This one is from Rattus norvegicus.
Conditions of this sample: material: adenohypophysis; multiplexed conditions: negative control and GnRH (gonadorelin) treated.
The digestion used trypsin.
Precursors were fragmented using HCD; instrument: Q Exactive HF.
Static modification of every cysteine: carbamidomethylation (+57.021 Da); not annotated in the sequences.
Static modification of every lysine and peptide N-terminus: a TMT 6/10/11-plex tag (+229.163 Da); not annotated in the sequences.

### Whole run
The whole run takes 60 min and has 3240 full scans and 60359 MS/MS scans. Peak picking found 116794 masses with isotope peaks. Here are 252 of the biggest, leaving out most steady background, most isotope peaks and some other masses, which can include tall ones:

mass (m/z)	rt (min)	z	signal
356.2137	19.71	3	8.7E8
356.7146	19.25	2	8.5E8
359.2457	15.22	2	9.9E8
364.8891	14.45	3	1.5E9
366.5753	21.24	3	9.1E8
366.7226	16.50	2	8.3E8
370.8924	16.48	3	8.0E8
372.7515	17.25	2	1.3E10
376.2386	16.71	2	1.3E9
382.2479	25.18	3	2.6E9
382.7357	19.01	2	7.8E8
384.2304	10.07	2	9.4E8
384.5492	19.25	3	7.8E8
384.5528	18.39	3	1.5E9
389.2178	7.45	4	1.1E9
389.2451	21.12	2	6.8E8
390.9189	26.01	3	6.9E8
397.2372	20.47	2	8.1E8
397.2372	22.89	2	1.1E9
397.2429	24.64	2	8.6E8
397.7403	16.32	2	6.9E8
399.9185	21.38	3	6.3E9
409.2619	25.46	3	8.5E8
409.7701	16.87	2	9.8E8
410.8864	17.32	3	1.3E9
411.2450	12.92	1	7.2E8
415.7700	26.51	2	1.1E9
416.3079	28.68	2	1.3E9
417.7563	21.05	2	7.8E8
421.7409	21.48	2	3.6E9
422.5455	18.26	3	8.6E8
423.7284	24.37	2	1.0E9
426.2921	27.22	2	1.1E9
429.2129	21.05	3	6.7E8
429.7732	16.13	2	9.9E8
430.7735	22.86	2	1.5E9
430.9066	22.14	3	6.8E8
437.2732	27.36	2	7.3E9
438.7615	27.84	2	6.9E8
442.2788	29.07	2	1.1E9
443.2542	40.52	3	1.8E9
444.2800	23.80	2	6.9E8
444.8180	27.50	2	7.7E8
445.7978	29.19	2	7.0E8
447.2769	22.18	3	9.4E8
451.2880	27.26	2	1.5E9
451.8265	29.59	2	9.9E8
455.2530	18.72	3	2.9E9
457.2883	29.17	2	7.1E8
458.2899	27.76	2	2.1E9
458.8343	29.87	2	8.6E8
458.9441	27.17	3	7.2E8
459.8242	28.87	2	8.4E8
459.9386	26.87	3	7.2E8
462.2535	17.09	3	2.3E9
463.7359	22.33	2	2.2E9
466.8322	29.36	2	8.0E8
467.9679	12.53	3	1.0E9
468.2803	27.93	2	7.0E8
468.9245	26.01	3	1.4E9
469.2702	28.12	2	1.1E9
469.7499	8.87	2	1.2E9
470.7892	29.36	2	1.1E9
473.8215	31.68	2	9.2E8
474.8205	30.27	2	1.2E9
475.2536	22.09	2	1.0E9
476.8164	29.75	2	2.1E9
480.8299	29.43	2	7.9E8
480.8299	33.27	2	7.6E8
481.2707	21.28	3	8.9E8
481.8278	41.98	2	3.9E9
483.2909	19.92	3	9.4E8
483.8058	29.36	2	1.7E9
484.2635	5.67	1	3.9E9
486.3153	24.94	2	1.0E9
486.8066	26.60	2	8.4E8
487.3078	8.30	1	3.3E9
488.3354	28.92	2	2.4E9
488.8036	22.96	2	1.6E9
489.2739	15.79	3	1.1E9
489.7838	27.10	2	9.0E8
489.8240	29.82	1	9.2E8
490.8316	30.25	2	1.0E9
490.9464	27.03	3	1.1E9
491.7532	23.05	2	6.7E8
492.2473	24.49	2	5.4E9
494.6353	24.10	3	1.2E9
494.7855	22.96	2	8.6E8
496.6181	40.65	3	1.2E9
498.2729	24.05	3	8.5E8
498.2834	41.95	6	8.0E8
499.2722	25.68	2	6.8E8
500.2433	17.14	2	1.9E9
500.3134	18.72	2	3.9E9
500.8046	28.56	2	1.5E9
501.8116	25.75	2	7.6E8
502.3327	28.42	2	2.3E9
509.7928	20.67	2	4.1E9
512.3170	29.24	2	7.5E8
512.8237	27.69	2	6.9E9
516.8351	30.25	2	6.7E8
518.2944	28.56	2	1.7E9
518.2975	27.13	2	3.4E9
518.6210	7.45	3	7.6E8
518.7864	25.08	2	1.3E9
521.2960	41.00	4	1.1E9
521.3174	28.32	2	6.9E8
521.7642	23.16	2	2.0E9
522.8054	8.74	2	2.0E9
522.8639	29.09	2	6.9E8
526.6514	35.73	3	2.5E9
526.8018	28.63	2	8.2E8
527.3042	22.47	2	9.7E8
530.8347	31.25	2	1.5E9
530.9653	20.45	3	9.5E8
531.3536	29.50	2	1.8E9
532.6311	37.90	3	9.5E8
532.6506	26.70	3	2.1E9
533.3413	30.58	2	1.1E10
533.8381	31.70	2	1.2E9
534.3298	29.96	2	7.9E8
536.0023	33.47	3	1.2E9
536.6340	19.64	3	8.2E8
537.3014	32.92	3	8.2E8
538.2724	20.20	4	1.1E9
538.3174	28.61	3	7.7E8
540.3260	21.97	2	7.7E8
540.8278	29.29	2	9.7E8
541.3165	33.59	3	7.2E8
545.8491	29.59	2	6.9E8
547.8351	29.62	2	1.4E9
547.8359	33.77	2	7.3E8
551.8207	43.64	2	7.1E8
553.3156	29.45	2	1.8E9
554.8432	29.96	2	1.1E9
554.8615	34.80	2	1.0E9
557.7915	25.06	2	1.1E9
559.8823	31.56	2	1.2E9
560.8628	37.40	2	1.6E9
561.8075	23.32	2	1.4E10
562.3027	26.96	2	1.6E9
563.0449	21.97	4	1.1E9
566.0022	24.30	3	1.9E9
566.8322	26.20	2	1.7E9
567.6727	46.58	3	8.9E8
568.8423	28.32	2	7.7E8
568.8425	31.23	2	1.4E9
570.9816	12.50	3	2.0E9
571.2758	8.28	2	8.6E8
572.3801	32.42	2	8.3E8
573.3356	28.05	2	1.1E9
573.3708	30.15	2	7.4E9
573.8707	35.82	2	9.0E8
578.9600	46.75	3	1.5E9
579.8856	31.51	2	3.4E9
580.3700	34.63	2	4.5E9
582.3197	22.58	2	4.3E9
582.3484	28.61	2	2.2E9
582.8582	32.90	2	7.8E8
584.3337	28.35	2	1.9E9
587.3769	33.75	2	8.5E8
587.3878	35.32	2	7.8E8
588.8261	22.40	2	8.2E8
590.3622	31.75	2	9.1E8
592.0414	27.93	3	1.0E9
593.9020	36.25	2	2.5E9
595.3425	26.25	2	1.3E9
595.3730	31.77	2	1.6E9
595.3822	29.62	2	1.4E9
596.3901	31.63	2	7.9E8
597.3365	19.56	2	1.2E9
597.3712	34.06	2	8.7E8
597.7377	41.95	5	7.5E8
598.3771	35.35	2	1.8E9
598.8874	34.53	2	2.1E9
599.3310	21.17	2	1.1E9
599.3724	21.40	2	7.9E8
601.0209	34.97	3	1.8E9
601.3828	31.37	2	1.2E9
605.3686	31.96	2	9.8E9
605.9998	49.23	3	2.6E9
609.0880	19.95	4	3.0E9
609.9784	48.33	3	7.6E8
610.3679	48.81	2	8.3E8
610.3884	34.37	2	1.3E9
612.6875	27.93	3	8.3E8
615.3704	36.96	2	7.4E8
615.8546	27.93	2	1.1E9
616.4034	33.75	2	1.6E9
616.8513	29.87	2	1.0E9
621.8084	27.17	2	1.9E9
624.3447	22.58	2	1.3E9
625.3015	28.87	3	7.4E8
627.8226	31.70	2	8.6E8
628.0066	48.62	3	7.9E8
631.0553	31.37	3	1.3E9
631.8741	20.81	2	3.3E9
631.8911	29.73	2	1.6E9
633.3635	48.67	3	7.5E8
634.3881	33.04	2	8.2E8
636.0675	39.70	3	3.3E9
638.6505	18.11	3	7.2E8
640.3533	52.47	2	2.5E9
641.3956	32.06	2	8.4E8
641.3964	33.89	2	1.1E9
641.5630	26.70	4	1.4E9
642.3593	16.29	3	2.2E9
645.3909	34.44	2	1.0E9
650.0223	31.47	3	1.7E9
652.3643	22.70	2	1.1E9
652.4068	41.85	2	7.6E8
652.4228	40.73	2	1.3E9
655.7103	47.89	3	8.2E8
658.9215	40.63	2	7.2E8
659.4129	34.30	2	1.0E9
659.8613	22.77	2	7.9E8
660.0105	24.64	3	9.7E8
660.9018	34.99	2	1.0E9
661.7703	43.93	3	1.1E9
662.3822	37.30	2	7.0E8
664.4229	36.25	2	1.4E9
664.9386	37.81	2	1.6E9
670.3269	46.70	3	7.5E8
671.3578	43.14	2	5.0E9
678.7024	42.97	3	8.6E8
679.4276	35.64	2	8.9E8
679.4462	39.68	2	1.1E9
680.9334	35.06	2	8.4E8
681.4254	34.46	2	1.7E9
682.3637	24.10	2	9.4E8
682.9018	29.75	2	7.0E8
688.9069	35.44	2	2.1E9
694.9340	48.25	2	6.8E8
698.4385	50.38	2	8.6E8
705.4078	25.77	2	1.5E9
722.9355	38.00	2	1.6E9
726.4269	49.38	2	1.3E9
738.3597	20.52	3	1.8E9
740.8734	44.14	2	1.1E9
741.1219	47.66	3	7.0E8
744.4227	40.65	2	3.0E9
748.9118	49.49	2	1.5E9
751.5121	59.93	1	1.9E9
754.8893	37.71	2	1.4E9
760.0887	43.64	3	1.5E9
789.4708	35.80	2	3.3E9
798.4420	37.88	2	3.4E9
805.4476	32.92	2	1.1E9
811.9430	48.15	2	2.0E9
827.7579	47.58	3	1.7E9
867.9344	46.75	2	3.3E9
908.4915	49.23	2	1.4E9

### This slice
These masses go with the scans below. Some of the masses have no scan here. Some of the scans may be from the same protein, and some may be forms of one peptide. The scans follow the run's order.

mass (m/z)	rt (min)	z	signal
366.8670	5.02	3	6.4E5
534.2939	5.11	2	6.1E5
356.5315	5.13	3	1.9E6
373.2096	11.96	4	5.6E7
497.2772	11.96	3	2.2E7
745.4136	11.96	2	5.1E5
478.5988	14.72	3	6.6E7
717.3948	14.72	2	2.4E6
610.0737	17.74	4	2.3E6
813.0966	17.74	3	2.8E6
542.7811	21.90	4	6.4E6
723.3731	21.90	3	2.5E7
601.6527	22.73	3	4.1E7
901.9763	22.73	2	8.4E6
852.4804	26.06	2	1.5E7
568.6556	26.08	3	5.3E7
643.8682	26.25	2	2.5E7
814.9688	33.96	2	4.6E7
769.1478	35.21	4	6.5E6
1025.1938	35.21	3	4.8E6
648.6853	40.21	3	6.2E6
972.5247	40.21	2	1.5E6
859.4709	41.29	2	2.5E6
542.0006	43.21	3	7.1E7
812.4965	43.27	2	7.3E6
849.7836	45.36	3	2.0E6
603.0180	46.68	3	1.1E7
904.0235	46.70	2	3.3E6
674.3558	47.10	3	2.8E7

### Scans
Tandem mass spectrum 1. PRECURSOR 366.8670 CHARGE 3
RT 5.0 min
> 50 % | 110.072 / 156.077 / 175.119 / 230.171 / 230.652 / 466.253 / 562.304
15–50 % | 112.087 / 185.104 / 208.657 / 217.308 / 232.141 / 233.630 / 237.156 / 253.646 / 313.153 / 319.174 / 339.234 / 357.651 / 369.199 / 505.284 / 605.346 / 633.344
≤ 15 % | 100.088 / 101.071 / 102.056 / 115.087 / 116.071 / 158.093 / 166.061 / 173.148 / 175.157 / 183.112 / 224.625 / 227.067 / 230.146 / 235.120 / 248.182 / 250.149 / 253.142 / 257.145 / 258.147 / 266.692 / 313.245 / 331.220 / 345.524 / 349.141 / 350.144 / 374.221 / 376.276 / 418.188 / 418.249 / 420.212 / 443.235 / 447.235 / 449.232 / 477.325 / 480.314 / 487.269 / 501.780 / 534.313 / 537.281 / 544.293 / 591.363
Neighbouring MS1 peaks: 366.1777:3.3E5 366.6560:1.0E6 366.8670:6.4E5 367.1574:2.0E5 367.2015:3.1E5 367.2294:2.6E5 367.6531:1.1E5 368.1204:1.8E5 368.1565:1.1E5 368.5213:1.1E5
Peaks accounted for:
- Imm-H, 110.072
- Imm-R-NH3, 112.087
- y1-NH3+, 158.093
- y1+, 175.119
- y3++, 185.104
- tag ion, 230.171
- y2+, 232.141
- y4++, 233.630
- int. PH, 235.120
- int. SGAP, 313.153
- b1+, 331.220
- y3+, 369.199
- b2+, 418.249
- y4-NH3+, 449.232
- y4+, 466.253
- b3-H2O+, 487.269
- b3+, 505.284
- a4+, 534.313
- b4-H2O+, 544.293
- b4+, 562.304
- a5+, 605.346
- b5+, 633.344
Candidates:
* TSSGAPHGR - 99%
Protein: Nuclear mitotic apparatus protein 1 (Numa1, F1LW91)

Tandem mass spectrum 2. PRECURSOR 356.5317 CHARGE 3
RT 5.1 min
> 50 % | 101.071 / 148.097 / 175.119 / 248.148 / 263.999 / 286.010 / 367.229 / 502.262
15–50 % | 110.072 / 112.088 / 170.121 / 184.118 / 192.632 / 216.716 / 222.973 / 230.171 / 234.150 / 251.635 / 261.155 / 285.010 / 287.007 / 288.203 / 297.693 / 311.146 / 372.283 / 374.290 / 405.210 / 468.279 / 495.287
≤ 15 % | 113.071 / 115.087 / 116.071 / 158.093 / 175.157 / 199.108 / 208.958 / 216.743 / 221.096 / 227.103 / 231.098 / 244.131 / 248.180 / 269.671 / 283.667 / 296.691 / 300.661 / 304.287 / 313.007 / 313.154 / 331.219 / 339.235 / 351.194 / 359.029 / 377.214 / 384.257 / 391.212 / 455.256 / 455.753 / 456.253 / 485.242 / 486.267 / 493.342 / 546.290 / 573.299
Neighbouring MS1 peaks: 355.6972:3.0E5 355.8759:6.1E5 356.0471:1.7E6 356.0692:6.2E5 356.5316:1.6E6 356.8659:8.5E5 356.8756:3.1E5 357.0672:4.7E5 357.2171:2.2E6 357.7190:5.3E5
Peaks accounted for:
- Imm-Q, 101.071
- Imm-H, 110.072
- Imm-R-NH3, 112.088
- y1-NH3+, 158.093
- y1+, 175.119
- b1++, 184.118
- tag ion, 230.171
- b2++, 248.148
- y4++, 251.635
- b3++, 283.667
- a1+, 339.235
- b1+, 367.229
- y3+, 405.210
- b2+, 495.287
- y4+, 502.262
- y5+, 573.299
Candidates:
* HQAPTER - 95%
Protein: Histone acetyltransferase KAT7 (Kat7, Q810T5)

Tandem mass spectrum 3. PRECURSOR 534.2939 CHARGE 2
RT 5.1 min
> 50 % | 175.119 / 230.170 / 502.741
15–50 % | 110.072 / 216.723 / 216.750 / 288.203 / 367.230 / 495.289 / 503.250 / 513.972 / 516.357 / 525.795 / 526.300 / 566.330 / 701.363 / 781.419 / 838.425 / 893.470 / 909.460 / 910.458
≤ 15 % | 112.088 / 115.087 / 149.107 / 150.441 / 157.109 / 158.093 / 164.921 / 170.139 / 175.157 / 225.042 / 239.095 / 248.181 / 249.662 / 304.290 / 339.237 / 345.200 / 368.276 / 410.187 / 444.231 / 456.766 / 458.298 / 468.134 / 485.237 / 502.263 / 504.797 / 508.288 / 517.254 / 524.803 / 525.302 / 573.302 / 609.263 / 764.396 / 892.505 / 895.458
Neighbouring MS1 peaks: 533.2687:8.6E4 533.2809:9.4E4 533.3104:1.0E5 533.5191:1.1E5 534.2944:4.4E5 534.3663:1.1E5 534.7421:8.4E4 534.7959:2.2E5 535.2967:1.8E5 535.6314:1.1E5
Same neutral mass as scan 2, in a different charge state and at about the same time. Recurring here: scan 2's b1+, b2+, y1+, y4+ and y5+.
Peaks accounted for:
- Imm-H, 110.072
- Imm-R-NH3, 112.088
- y1-H2O+, 157.109
- y1-NH3+, 158.093
- y1+, 175.119
- tag ion, 230.170
- a1+, 339.237
- b1+, 367.230
- y4-NH3+, 485.237
- b2+, 495.289
- y4+, 502.263
- b3+, 566.330
- y5+, 573.302
- y6+, 701.363
- b6+, 893.470
Candidates:
* HQAPTER - 90%
Protein: Histone acetyltransferase KAT7 (Kat7, Q810T5)

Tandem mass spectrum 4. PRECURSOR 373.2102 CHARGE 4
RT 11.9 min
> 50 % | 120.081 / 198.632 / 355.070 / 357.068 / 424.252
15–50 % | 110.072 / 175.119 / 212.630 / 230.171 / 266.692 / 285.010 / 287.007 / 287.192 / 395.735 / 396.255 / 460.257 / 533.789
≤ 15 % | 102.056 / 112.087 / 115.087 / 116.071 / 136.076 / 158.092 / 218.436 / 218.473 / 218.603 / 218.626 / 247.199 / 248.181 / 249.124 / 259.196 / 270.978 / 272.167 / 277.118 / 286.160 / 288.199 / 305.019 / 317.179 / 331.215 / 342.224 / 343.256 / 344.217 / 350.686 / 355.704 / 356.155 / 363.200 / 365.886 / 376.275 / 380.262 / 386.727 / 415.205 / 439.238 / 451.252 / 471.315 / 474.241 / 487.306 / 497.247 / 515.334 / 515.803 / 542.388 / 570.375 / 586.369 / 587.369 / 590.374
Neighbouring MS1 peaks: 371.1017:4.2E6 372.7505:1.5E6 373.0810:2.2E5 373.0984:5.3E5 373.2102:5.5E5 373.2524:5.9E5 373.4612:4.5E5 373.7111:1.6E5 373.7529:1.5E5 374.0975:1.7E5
Peaks accounted for:
- Imm-E, 102.056
- Imm-H, 110.072
- Imm-R-NH3, 112.087
- Imm-F, 120.081
- y1-NH3+, 158.092
- y1+, 175.119
- b2++, 212.630
- tag ion, 230.171
- int. FE-CO, 249.124
- a1+, 259.196
- y2++, 266.692
- int. FE, 277.118
- b3++, 286.160
- b1+, 287.192
- y3++, 331.215
- b4++, 350.686
- y4-H2O++, 386.727
- y4++, 395.735
- a2+, 396.255
- b5++, 415.205
- b2+, 424.252
- b7+++, 439.238
- y5-H2O++, 451.252
- y5++, 460.257
- int. EK, 487.306
- y6++, 533.789
Candidates:
* GHFEEEKR - 99%
Protein: Nuclear mitotic apparatus protein 1 (Numa1, F1LW91)

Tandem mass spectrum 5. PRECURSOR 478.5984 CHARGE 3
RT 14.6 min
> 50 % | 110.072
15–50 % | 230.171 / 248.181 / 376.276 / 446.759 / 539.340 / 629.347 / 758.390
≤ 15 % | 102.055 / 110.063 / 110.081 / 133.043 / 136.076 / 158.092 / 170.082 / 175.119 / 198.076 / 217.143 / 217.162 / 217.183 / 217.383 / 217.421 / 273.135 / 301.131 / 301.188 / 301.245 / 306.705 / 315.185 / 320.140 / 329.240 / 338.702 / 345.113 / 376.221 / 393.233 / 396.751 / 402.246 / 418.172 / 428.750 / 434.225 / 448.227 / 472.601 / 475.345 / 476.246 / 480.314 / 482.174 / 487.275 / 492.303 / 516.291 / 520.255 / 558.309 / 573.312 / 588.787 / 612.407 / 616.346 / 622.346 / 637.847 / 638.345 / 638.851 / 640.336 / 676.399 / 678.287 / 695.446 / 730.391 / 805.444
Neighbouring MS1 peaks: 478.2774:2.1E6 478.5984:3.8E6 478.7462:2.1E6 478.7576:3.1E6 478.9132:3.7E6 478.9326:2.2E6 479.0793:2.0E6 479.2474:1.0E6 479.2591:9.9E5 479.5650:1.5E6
Peaks accounted for:
- Imm-E, 102.055
- Imm-H, 110.072
- Imm-Y, 136.076
- tag ion, 230.171
- int. HY-CO, 273.135
- int. HY, 301.131
- y3++, 338.702
- y1+, 376.276
- b6++, 448.227
- b2+, 487.275
- y2+, 539.340
- b3+, 558.309
- b4+, 629.347
- y3+, 676.399
- a5+, 730.391
- b5+, 758.390
- y4+, 805.444
Candidates:
* EQAAEHYK - 99%
Protein: Nuclear mitotic apparatus protein 1 (Numa1, F1LW91)

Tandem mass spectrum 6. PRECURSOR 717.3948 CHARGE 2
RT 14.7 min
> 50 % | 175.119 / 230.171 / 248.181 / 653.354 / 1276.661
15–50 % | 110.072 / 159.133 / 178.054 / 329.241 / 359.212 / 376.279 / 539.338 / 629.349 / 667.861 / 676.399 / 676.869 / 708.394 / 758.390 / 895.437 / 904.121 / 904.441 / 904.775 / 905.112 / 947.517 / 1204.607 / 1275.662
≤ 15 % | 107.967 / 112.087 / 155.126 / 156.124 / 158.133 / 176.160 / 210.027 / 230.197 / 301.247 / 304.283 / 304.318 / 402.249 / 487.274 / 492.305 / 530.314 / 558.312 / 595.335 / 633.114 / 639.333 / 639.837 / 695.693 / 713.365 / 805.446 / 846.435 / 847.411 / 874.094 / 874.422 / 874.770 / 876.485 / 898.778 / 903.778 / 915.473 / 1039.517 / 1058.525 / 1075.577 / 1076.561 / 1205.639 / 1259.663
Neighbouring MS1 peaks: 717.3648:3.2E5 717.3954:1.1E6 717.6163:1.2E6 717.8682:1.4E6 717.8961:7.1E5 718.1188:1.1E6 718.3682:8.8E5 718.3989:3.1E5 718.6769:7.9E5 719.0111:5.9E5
Same neutral mass as scan 5, in a different charge state and at about the same time. Recurring here: that scan's b2+, b3+, b4+, b5+, y1+, y2+, y3+ and y4+.
Peaks accounted for:
- Imm-H, 110.072
- tag ion, 230.171
- b1+, 359.212
- y1+, 376.279
- b2+, 487.274
- a3+, 530.314
- y2+, 539.338
- b3+, 558.312
- b4+, 629.349
- y3+, 676.399
- parent-H2O++, 708.394
- b5+, 758.390
- y4+, 805.446
- y5+, 876.485
- b6+, 895.437
- y6+, 947.517
- b7+, 1058.525
- y7+, 1075.577
Candidates:
* EQAAEHYK - 99%
Protein: Nuclear mitotic apparatus protein 1 (Numa1, F1LW91)

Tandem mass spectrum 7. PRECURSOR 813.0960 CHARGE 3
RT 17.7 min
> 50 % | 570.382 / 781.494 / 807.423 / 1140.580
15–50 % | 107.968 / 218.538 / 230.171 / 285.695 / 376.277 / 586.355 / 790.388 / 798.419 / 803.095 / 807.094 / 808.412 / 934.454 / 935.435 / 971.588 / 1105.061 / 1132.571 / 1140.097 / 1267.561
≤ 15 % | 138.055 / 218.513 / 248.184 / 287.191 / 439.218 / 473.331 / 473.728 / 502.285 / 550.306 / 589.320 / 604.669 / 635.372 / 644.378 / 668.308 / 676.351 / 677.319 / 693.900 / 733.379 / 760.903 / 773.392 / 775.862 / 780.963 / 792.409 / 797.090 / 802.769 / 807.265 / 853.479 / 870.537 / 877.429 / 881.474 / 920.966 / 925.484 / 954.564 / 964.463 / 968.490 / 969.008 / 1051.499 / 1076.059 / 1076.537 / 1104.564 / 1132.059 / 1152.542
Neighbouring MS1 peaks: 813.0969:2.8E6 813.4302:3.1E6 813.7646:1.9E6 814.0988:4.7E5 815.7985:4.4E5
Peaks accounted for:
- tag ion, 230.171
- y3++, 285.695
- b1+, 287.191
- y1+, 376.277
- y2+, 473.331
- b4+, 502.285
- y3+, 570.382
- y9++, 586.355
- b5+, 589.320
- b6+, 676.351
- y11++, 693.900
- b7+, 733.379
- b8+, 790.388
- parent-H2O+++, 807.094
- parent-NH3+++, 807.423
- y6+, 870.537
- b9+, 877.429
- y16++, 881.474
- b19++, 934.454
- y7-NH3+, 954.564
- b10+, 964.463
- y18++, 968.490
- y7+, 971.588
- b11+, 1051.499
- y21++, 1076.059
- b12+, 1152.542
Candidates:
* GGGTSSGGSSSTNSLTGSRPPK - 99%
Protein: Estrogen-induced osteoclastogenesis regulator 1 (Eeig1, M0RAC2)

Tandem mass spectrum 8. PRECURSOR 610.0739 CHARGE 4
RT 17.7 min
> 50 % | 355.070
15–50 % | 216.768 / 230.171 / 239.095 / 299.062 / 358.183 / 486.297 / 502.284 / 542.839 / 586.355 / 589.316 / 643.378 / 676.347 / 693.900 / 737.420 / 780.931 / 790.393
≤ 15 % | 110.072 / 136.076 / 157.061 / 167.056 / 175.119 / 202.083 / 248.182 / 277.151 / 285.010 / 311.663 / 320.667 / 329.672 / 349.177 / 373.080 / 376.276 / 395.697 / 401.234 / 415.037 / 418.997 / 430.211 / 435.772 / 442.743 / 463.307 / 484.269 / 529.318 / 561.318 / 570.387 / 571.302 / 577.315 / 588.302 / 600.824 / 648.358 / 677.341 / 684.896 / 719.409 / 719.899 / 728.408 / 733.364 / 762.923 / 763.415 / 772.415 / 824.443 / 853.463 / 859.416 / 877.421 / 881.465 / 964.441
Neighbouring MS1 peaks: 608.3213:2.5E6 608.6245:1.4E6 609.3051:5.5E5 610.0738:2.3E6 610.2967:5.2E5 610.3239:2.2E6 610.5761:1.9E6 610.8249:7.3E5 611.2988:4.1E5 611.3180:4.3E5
The same neutral mass as scan 7, in a different charge state and at about the same time. Recurring here: that scan's b8+, b9+, b10+, y1+, y3+, y9++, y11++ and y16++.
Peaks accounted for:
- int. NS, 202.083
- tag ion, 230.171
- y1+, 376.276
- b3+, 401.234
- y6++, 435.772
- b4-H2O+, 484.269
- y7++, 486.297
- b4+, 502.284
- y8++, 542.839
- a5+, 561.318
- y3+, 570.387
- b5-H2O+, 571.302
- y9++, 586.355
- b5+, 589.316
- y10++, 643.378
- b6+, 676.347
- y11-H2O++, 684.896
- y11++, 693.900
- y12-H2O++, 728.408
- b7+, 733.364
- y12++, 737.420
- y13-NH3++, 772.415
- y13++, 780.931
- b8+, 790.393
- y14++, 824.443
- b9-H2O+, 859.416
- b9+, 877.421
- y16++, 881.465
- b10+, 964.441
Candidates:
* GGGTSSGGSSSTNSLTGSRPPK - 99%
Protein: Estrogen-induced osteoclastogenesis regulator 1 (Eeig1, M0RAC2)

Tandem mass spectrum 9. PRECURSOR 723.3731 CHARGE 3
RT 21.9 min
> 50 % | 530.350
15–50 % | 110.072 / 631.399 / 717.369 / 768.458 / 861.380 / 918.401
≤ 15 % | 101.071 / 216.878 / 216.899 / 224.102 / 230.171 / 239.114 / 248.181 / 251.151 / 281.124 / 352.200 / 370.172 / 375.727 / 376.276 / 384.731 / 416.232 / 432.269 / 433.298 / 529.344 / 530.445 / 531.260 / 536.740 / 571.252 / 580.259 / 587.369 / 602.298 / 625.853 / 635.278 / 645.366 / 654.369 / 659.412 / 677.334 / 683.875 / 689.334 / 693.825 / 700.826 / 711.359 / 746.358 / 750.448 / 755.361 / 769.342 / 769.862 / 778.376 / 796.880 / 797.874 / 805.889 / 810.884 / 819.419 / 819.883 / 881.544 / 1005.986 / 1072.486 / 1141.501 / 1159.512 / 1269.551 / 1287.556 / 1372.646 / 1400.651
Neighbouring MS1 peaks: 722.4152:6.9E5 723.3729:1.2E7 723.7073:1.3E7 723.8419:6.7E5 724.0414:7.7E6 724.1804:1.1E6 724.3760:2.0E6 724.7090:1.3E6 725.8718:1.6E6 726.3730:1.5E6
Peaks accounted for:
- Imm-Q, 101.071
- Imm-H, 110.072
- tag ion, 230.171
- int. HT, 239.114
- int. LH, 251.151
- int. LHT, 352.200
- int. PGSQ, 370.172
- y5-H2O++, 375.727
- y1+, 376.276
- y5++, 384.731
- b2+, 416.232
- y6-H2O++, 432.269
- y2+, 433.298
- y3+, 530.350
- b3+, 531.260
- b4+, 602.298
- y10++, 625.853
- y4+, 631.399
- y11-H2O++, 645.366
- y11++, 654.369
- b5+, 689.334
- parent-H2O+++, 717.369
- b6+, 746.358
- y5-H2O+, 750.448
- y5+, 768.458
- b15-H2O++, 810.884
- y15++, 819.419
- b15++, 819.883
- b7+, 861.380
- y6+, 881.544
- b8+, 918.401
- b10+, 1072.486
- b11-H2O+, 1141.501
- b11+, 1159.512
- b12-H2O+, 1269.551
- b12+, 1287.556
- b13+, 1400.651
Candidates:
* GEDASGDGPGSQLHTPGK - 99%
Protein: Nuclear mitotic apparatus protein 1 (Numa1, F1LW91)

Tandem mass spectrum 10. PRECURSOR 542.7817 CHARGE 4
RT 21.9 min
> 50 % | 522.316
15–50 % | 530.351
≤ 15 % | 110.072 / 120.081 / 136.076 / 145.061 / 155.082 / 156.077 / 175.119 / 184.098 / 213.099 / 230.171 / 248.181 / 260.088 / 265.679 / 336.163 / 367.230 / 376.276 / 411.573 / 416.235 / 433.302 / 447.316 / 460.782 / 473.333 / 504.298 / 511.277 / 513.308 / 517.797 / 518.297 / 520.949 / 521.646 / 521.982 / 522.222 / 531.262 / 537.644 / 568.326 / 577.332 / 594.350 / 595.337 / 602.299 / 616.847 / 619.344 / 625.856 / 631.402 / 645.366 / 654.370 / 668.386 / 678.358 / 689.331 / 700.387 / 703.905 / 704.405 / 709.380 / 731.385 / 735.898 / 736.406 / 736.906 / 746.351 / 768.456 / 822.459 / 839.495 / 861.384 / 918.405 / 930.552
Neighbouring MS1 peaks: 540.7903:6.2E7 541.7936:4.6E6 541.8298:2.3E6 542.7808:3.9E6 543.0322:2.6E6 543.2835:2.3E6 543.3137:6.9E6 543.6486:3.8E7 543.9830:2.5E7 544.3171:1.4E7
Same neutral mass as scan 9, at another charge and at about the same time. Shared peaks include that scan's b8+, y1+, y2+, y3+, y4+, y5+, y10++ and y11++.
Peaks accounted for:
- Imm-H, 110.072
- tag ion, 230.171
- int. SGD, 260.088
- y3++, 265.679
- y1+, 376.276
- b2+, 416.235
- y2+, 433.302
- y3+, 530.351
- b3+, 531.262
- y9-H2O++, 568.326
- y9++, 577.332
- b4+, 602.299
- y10-H2O++, 616.847
- y10++, 625.856
- y4+, 631.402
- y11-H2O++, 645.366
- y11++, 654.370
- b5+, 689.331
- y13-H2O++, 731.385
- b6+, 746.351
- y5+, 768.456
- b7+, 861.384
- b8+, 918.405
Candidates:
* GEDASGDGPGSQLHTPGK - 99%
Protein: Nuclear mitotic apparatus protein 1 (Numa1, F1LW91)

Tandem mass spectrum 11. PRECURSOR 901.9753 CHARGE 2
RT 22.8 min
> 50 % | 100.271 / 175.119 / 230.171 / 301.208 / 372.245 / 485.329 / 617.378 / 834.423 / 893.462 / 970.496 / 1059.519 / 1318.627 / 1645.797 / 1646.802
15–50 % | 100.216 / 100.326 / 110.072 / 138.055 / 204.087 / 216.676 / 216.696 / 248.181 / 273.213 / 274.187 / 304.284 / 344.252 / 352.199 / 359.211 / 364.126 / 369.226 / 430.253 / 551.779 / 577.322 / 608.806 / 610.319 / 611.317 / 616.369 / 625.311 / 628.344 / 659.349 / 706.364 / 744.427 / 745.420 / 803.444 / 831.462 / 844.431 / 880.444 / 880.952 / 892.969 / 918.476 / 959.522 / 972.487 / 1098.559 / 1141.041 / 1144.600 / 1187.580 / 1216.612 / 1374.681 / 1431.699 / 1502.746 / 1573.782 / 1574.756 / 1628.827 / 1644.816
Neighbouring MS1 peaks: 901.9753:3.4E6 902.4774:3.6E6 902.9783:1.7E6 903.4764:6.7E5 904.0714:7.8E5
Peaks accounted for:
- y1+, 175.119
- tag ion, 230.171
- a1+, 273.213
- y2+, 274.187
- b1+, 301.208
- a2+, 344.252
- b2+, 372.245
- b3+, 485.329
- b4+, 616.369
- y5+, 659.349
- b5+, 744.427
- b6+, 831.462
- y7+, 844.431
- parent-H2O++, 892.969
- parent-NH3++, 893.462
- b7+, 959.522
- y8+, 972.487
- y9+, 1059.519
- b9+, 1144.600
- y10+, 1187.580
- y11+, 1318.627
- y12+, 1431.699
- y13+, 1502.746
- b13+, 1628.827
Candidates:
* AALMQSQGQQQEVR - 99%
Protein: Nuclear mitotic apparatus protein 1 (Numa1, F1LW91)

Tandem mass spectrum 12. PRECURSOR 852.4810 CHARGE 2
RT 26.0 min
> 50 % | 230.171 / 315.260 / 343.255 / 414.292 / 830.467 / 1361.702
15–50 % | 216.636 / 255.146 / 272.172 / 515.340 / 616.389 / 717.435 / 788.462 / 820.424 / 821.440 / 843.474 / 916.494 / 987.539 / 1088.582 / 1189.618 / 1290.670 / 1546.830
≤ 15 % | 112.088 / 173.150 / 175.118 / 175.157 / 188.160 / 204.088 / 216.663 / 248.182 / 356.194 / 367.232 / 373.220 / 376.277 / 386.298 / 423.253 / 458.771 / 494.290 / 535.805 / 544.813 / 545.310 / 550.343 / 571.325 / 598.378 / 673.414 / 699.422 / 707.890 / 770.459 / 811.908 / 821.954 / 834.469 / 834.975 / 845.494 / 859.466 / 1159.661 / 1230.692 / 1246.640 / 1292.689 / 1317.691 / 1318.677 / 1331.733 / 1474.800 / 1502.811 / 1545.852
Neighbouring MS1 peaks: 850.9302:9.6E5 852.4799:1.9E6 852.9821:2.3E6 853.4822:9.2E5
Peaks accounted for:
- Imm-R-NH3, 112.088
- y1+, 175.118
- tag ion, 230.171
- y2-NH3+, 255.146
- y2+, 272.172
- a1+, 315.260
- b1+, 343.255
- y3-NH3+, 356.194
- y3+, 373.220
- a2+, 386.298
- b2+, 414.292
- b3+, 515.340
- y5+, 545.310
- b4-H2O+, 598.378
- b4+, 616.389
- b5-H2O+, 699.422
- b5+, 717.435
- b6-H2O+, 770.459
- parent-H2O++, 843.474
- b7+, 845.494
- y9+, 859.466
- y10+, 916.494
- b11+, 1159.661
- y13+, 1189.618
- b12+, 1230.692
- y14+, 1290.670
- b13+, 1331.733
- y15+, 1361.702
Candidates:
* IATTTAGAATAATTPR - 99%
Protein: Nuclear mitotic apparatus protein 1 (Numa1, F1LW91)

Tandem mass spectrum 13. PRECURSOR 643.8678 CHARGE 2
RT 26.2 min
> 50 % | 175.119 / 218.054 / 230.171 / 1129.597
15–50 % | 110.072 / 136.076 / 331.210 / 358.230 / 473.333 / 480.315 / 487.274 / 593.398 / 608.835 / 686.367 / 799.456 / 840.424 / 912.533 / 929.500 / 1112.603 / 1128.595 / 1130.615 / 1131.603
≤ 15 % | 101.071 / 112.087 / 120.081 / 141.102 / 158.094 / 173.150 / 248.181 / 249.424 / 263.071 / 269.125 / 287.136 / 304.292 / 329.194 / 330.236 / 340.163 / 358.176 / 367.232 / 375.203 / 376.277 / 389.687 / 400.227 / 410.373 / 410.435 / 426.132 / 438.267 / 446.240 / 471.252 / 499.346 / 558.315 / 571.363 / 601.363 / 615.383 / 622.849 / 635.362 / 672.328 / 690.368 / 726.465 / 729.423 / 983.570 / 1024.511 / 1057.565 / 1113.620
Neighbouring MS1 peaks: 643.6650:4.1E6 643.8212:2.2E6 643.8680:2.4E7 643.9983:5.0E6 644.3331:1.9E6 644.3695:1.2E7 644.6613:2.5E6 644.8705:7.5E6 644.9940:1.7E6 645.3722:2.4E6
Peaks accounted for:
- Imm-Q, 101.071
- Imm-R-NH3, 112.087
- y1-NH3+, 158.094
- y1+, 175.119
- tag ion, 230.171
- y2-NH3+, 287.136
- a1+, 330.236
- y3-NH3+, 358.176
- b1+, 358.230
- y3+, 375.203
- y4-NH3+, 471.252
- b2+, 487.274
- b3+, 558.315
- y5+, 601.363
- parent-NH3++, 635.362
- b4+, 686.367
- y6+, 729.423
- b5+, 799.456
- b6+, 912.533
- y8+, 929.500
- b7+, 983.570
- b8+, 1112.603
Candidates:
* QEAQLLAER - 99%
Protein: Nuclear mitotic apparatus protein 1 (Numa1, F1LW91)

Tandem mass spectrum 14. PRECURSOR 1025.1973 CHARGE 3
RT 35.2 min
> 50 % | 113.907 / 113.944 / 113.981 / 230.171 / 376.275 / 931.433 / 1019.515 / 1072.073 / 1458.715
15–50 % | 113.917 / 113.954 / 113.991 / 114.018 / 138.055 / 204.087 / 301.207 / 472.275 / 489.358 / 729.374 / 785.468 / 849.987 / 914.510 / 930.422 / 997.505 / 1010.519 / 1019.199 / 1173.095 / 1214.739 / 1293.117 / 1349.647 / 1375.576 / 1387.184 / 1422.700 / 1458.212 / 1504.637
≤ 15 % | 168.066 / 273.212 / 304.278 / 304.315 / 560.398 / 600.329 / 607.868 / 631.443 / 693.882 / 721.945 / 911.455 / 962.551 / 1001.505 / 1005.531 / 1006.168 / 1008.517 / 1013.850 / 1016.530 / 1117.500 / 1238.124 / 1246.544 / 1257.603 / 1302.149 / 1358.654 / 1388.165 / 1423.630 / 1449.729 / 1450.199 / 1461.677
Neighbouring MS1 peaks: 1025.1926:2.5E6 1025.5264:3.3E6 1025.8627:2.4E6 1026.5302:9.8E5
Peaks accounted for:
- tag ion, 230.171
- a1+, 273.212
- b1+, 301.207
- y1+, 376.275
- b3+, 472.275
- y2+, 489.358
- y3+, 560.398
- b4+, 600.329
- y10++, 607.868
- y4+, 631.443
- b5+, 729.374
- y13++, 785.468
- y14++, 849.987
- y15++, 914.510
- b14++, 930.422
- b7+, 931.433
- parent-H2O+++, 1019.199
- parent-NH3+++, 1019.515
- y17++, 1072.073
- b8+, 1117.500
- y19++, 1173.095
- y10+, 1214.739
- b9+, 1246.544
- b21++, 1257.603
- b22++, 1293.117
- b23++, 1349.647
- y22++, 1358.654
- b10+, 1375.576
- y23++, 1387.184
- b11+, 1504.637
Candidates:
* AGNQESDWEEEQARPLGSTQAALK - 99%
Protein: Nuclear mitotic apparatus protein 1 (Numa1, F1LW91)

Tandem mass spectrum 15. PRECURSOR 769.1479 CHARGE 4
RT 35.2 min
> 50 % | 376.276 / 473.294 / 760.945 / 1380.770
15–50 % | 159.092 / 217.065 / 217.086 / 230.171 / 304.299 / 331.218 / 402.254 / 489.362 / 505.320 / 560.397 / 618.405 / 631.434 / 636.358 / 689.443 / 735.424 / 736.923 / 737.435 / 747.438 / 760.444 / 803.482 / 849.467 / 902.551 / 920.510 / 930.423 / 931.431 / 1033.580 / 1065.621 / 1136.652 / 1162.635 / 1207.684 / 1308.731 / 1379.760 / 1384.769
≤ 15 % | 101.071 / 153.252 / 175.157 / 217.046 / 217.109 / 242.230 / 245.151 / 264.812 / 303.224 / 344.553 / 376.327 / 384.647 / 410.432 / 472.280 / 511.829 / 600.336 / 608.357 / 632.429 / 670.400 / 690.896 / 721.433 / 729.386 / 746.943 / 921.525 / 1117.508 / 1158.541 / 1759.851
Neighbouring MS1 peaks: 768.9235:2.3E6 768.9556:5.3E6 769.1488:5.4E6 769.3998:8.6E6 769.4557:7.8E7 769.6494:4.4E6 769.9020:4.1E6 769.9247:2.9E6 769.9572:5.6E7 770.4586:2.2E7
The same neutral mass as scan 14, in a different charge state and at about the same time. Shared peaks include that scan's b5+, b7+, b8+, b14++, y1+, y2+, y3+ and y4+.
Peaks accounted for:
- Imm-Q, 101.071
- Imm-W, 159.092
- tag ion, 230.171
- y1+, 376.276
- b3+, 472.280
- y2+, 489.362
- y3+, 560.397
- b4+, 600.336
- y4+, 631.434
- y12++, 721.433
- b5+, 729.386
- b14++, 930.423
- b7+, 931.431
- b8+, 1117.508
Candidates:
* AGNQESDWEEEQARPLGSTQAALK - 90%
Protein: Nuclear mitotic apparatus protein 1 (Numa1, F1LW91)
Another precursor seems to contribute: TAAYVNAIEK, charge 2, m/z 769.45; its peaks: b2+ 402.254, b3+ 473.294, y2+ 505.320, y3+ 618.405, b4+ 636.358, y4+ 689.443, b5+ 735.424, y5+ 803.482, b6+ 849.467, y6+ 902.551, b7+ 920.510, y7+ 1065.621, y8+ 1136.652, b9+ 1162.635, y9+ 1207.684

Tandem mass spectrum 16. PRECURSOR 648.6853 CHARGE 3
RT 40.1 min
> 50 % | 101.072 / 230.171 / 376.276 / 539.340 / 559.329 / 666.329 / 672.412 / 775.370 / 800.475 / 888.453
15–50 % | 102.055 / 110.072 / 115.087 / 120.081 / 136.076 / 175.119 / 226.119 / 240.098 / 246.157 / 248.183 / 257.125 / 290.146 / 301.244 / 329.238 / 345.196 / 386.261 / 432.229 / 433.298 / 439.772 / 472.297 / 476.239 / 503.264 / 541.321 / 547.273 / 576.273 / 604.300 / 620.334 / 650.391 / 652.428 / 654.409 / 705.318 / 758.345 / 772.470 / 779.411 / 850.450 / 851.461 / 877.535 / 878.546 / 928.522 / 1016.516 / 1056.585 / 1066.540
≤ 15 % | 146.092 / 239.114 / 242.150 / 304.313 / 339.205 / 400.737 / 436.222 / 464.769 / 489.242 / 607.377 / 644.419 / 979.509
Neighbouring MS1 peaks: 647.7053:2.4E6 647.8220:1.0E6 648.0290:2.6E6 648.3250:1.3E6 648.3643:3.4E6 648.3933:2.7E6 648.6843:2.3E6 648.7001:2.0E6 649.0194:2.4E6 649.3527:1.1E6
Peaks accounted for:
- Imm-Q, 101.072
- Imm-E, 102.055
- y1+, 175.119
- tag ion, 230.171
- y2+, 246.157
- y8-NH3++, 436.222
- b2+, 472.297
- y4+, 489.242
- b3-H2O+, 541.321
- b3+, 559.329
- y5+, 576.273
- a4+, 644.419
- b4-H2O+, 654.409
- b4+, 672.412
- y7-NH3+, 758.345
- y7+, 775.370
- b5+, 800.475
- y8+, 888.453
- b6+, 928.522
- y9+, 1016.516
- b7+, 1056.585
Candidates:
* LESLQQQLQASNEAR - 99%
Protein: Nuclear mitotic apparatus protein 1 (Numa1, F1LW91)

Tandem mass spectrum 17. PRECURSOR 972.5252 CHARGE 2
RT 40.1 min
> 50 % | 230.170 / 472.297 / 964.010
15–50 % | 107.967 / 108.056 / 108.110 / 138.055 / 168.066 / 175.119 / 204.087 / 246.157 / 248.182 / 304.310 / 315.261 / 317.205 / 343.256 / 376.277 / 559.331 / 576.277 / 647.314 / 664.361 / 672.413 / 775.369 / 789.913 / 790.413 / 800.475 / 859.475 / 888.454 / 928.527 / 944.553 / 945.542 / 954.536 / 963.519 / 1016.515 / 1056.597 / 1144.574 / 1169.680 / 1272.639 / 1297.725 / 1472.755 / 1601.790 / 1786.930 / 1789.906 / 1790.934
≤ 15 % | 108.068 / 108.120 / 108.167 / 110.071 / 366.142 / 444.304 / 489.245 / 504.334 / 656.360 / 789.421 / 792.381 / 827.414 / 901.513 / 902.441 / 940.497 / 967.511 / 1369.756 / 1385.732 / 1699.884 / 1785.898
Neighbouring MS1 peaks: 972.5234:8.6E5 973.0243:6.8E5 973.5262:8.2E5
The same neutral mass as scan 16, at another charge and at about the same time. Shared peaks include that scan's b7+, y1+, y2+, y4+, y5+, y7+, y8+ and y9+.
Peaks accounted for:
- y1+, 175.119
- tag ion, 230.170
- y2+, 246.157
- a1+, 315.261
- b1+, 343.256
- a2+, 444.304
- b2+, 472.297
- y4+, 489.245
- b3+, 559.331
- y5+, 576.277
- y6+, 647.314
- b4+, 672.413
- y7+, 775.369
- y14-H2O++, 792.381
- b5+, 800.475
- y8+, 888.454
- b6+, 928.527
- parent-H2O++, 963.519
- parent-NH3++, 964.010
- y9+, 1016.515
- b7+, 1056.597
- y10+, 1144.574
- b8+, 1169.680
- y11+, 1272.639
- b9+, 1297.725
- y12+, 1385.732
- y13+, 1472.755
- y14+, 1601.790
Candidates:
* LESLQQQLQASNEAR - 99%
Protein: Nuclear mitotic apparatus protein 1 (Numa1, F1LW91)

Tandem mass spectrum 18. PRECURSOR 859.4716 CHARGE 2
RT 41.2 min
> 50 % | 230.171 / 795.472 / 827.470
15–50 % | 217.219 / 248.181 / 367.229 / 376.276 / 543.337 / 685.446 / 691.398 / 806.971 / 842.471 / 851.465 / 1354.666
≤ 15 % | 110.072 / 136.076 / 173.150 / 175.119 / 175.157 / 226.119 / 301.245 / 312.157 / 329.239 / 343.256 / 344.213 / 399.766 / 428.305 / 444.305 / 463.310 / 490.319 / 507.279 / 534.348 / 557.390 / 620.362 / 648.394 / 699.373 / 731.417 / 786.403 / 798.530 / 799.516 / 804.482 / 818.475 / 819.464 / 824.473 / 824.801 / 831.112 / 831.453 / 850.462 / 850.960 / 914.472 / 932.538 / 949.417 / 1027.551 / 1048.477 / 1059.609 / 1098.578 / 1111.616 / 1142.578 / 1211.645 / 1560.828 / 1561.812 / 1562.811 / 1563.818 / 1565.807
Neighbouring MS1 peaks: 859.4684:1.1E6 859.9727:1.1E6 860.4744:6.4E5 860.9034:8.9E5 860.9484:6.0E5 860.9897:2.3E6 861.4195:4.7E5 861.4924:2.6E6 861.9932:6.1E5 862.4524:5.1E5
Peaks accounted for:
- Imm-Y, 136.076
- tag ion, 230.171
- b1+, 344.213
- y1+, 376.276
- b2+, 507.279
- b3+, 620.362
- b4+, 691.398
- y3+, 699.373
- y4+, 786.403
- b5+, 804.482
- parent-H2O++, 850.462
- parent-NH3++, 850.960
- parent-NH3++ iso1, 851.465
- y5+, 914.472
- b6+, 932.538
- y6+, 1027.551
- y7+, 1098.578
- y8+, 1211.645
Candidates:
* NYLALQSYCK - 99%
Protein: PHD finger protein 14 (Phf14, A0A0G2K7P2)

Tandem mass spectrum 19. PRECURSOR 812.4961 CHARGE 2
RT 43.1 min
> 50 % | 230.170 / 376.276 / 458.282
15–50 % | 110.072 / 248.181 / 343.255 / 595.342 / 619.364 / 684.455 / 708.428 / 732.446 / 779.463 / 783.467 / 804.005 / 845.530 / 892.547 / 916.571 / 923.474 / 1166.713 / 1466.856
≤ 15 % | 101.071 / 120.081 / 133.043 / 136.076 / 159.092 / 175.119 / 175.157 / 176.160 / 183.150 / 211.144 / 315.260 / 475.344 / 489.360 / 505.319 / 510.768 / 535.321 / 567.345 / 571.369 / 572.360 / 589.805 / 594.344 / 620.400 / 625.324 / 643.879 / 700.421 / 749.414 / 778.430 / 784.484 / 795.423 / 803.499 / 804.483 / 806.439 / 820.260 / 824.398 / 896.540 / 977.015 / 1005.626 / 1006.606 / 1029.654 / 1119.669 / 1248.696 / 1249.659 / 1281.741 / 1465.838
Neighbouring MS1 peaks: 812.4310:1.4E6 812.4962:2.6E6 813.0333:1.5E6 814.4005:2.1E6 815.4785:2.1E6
Peaks accounted for:
- Imm-H, 110.072
- tag ion, 230.170
- a1+, 315.260
- b1+, 343.255
- y1+, 376.276
- b2+, 458.282
- y2+, 505.319
- a3+, 567.345
- b3+, 595.342
- y3+, 619.364
- b4+, 708.428
- y4+, 732.446
- b5+, 779.463
- parent-H2O++, 803.499
- parent-H2O++ iso1, 804.005
- y5+, 845.530
- b6+, 892.547
- y6+, 916.571
- b7+, 1005.626
- y7+, 1029.654
- b8+, 1119.669
- y8+, 1166.713
- y9+, 1281.741
Candidates:
* IDHLALLNEK - 99%
Protein: Nuclear mitotic apparatus protein 1 (Numa1, F1LW91)

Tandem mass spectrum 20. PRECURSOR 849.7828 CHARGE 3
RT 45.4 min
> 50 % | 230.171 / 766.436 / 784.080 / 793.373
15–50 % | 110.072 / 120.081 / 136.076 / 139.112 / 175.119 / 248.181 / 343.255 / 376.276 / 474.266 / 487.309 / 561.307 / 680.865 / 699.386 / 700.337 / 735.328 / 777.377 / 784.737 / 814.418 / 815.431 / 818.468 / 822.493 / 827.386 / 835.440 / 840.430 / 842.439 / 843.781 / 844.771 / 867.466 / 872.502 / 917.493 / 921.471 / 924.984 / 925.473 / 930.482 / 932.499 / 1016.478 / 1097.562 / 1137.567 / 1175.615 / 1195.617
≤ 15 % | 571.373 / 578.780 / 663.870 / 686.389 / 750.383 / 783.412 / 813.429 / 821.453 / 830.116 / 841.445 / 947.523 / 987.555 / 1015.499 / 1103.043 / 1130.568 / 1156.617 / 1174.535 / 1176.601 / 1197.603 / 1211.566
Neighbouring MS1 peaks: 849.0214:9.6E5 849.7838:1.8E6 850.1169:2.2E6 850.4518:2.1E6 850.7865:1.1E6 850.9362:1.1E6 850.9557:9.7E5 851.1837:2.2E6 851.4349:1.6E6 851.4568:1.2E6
Peaks accounted for:
- Imm-Y, 136.076
- y1+, 175.119
- tag ion, 230.171
- b1+, 343.255
- y4+, 474.266
- b3+, 487.309
- b5+, 699.386
- y14++, 766.436
- b6+, 814.418
- y15-NH3++, 815.431
- parent-H2O+++, 843.781
- y16++, 867.466
- y17++, 924.984
- y8-NH3+, 930.482
- b8+, 1016.478
- y21++, 1103.043
Candidates:
* LGSPDDSN[+0.9840]SALLSLPGYRPTTR - 90%
Protein: Nuclear mitotic apparatus protein 1 (Numa1, F1LW91)

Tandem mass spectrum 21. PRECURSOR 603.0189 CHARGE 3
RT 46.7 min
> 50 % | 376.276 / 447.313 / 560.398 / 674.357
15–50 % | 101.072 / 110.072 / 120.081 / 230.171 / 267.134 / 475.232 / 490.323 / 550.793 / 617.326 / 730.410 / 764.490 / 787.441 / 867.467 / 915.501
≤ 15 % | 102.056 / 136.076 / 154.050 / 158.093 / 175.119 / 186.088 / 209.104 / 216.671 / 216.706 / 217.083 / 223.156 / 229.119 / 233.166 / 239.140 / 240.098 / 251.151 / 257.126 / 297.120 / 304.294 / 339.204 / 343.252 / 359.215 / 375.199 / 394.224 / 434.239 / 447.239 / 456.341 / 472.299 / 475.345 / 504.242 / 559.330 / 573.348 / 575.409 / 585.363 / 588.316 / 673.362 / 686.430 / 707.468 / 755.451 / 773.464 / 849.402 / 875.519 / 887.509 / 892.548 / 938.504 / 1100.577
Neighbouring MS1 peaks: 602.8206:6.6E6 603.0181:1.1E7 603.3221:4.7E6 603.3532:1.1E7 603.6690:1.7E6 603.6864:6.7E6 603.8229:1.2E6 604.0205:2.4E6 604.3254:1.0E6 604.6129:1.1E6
Peaks accounted for:
- Imm-Q, 101.072
- Imm-E, 102.056
- Imm-F, 120.081
- int. QG-CO, 158.093
- int. QG, 186.088
- int. DI, 229.119
- tag ion, 230.171
- int. QQ, 257.126
- b1+, 359.215
- y1+, 376.276
- y2+, 447.313
- b2+, 472.299
- b3+, 559.330
- y3+, 560.398
- b4+, 674.357
- y4+, 707.468
- y5+, 764.490
- b5+, 787.441
- y6-NH3+, 875.519
- a6+, 887.509
- y6+, 892.548
- b6+, 915.501
- b8+, 1100.577
Candidates:
* ELSDIQQGFLAK - 99%
Protein: BAG family molecular chaperone regulator 1 (Bag1, B0K019)

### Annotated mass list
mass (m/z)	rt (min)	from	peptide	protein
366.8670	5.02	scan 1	TSSGAPHGR	Numa1
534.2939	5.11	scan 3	HQAPTER	Kat7
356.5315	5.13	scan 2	HQAPTER	Kat7
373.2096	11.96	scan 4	GHFEEEKR	Numa1
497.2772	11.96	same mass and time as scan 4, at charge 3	GHFEEEKR	Numa1
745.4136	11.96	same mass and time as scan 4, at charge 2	GHFEEEKR	Numa1
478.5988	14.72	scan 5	EQAAEHYK	Numa1
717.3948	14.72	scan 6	EQAAEHYK	Numa1
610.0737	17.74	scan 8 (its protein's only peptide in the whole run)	GGGTSSGGSSSTNSLTGSRPPK	Eeig1 (rests on one peptide)
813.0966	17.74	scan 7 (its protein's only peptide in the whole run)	GGGTSSGGSSSTNSLTGSRPPK	Eeig1 (rests on one peptide)
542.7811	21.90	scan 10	GEDASGDGPGSQLHTPGK	Numa1
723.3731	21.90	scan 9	GEDASGDGPGSQLHTPGK	Numa1
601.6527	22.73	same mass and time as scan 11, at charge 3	AALMQSQGQQQEVR	Numa1
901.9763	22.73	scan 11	AALMQSQGQQQEVR	Numa1
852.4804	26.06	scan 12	IATTTAGAATAATTPR	Numa1
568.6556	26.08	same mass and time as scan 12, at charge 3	IATTTAGAATAATTPR	Numa1
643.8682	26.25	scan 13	QEAQLLAER	Numa1
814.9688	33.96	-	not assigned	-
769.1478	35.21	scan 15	AGNQESDWEEEQARPLGSTQAALK	Numa1
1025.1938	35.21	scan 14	AGNQESDWEEEQARPLGSTQAALK	Numa1
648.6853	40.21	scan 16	LESLQQQLQASNEAR	Numa1
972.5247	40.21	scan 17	LESLQQQLQASNEAR	Numa1
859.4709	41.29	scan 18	NYLALQSYCK	Phf14
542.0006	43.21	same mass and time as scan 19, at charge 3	IDHLALLNEK	Numa1
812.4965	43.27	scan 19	IDHLALLNEK	Numa1
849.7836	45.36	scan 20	LGSPDDSN[+0.9840]SALLSLPGYRPTTR	Numa1
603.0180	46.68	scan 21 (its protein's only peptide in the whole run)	ELSDIQQGFLAK	Bag1 (rests on one peptide)
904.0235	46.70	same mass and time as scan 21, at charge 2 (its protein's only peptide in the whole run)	ELSDIQQGFLAK	Bag1 (rests on one peptide)
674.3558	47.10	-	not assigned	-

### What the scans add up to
- Scans 1, 4, 5, 6, 9, 10, 11, 12, 13, 14, 15, 16, 17, 19 and 20: 11 peptides of Nuclear mitotic apparatus protein 1 (Numa1, F1LW91). These scans cover residues 256-265, 444-460, 611-625, 932-955, 973-986, 1091-1108, 1598-1605, 1854-1875, 1885-1893 and 2084-2099 of its 2106 residues.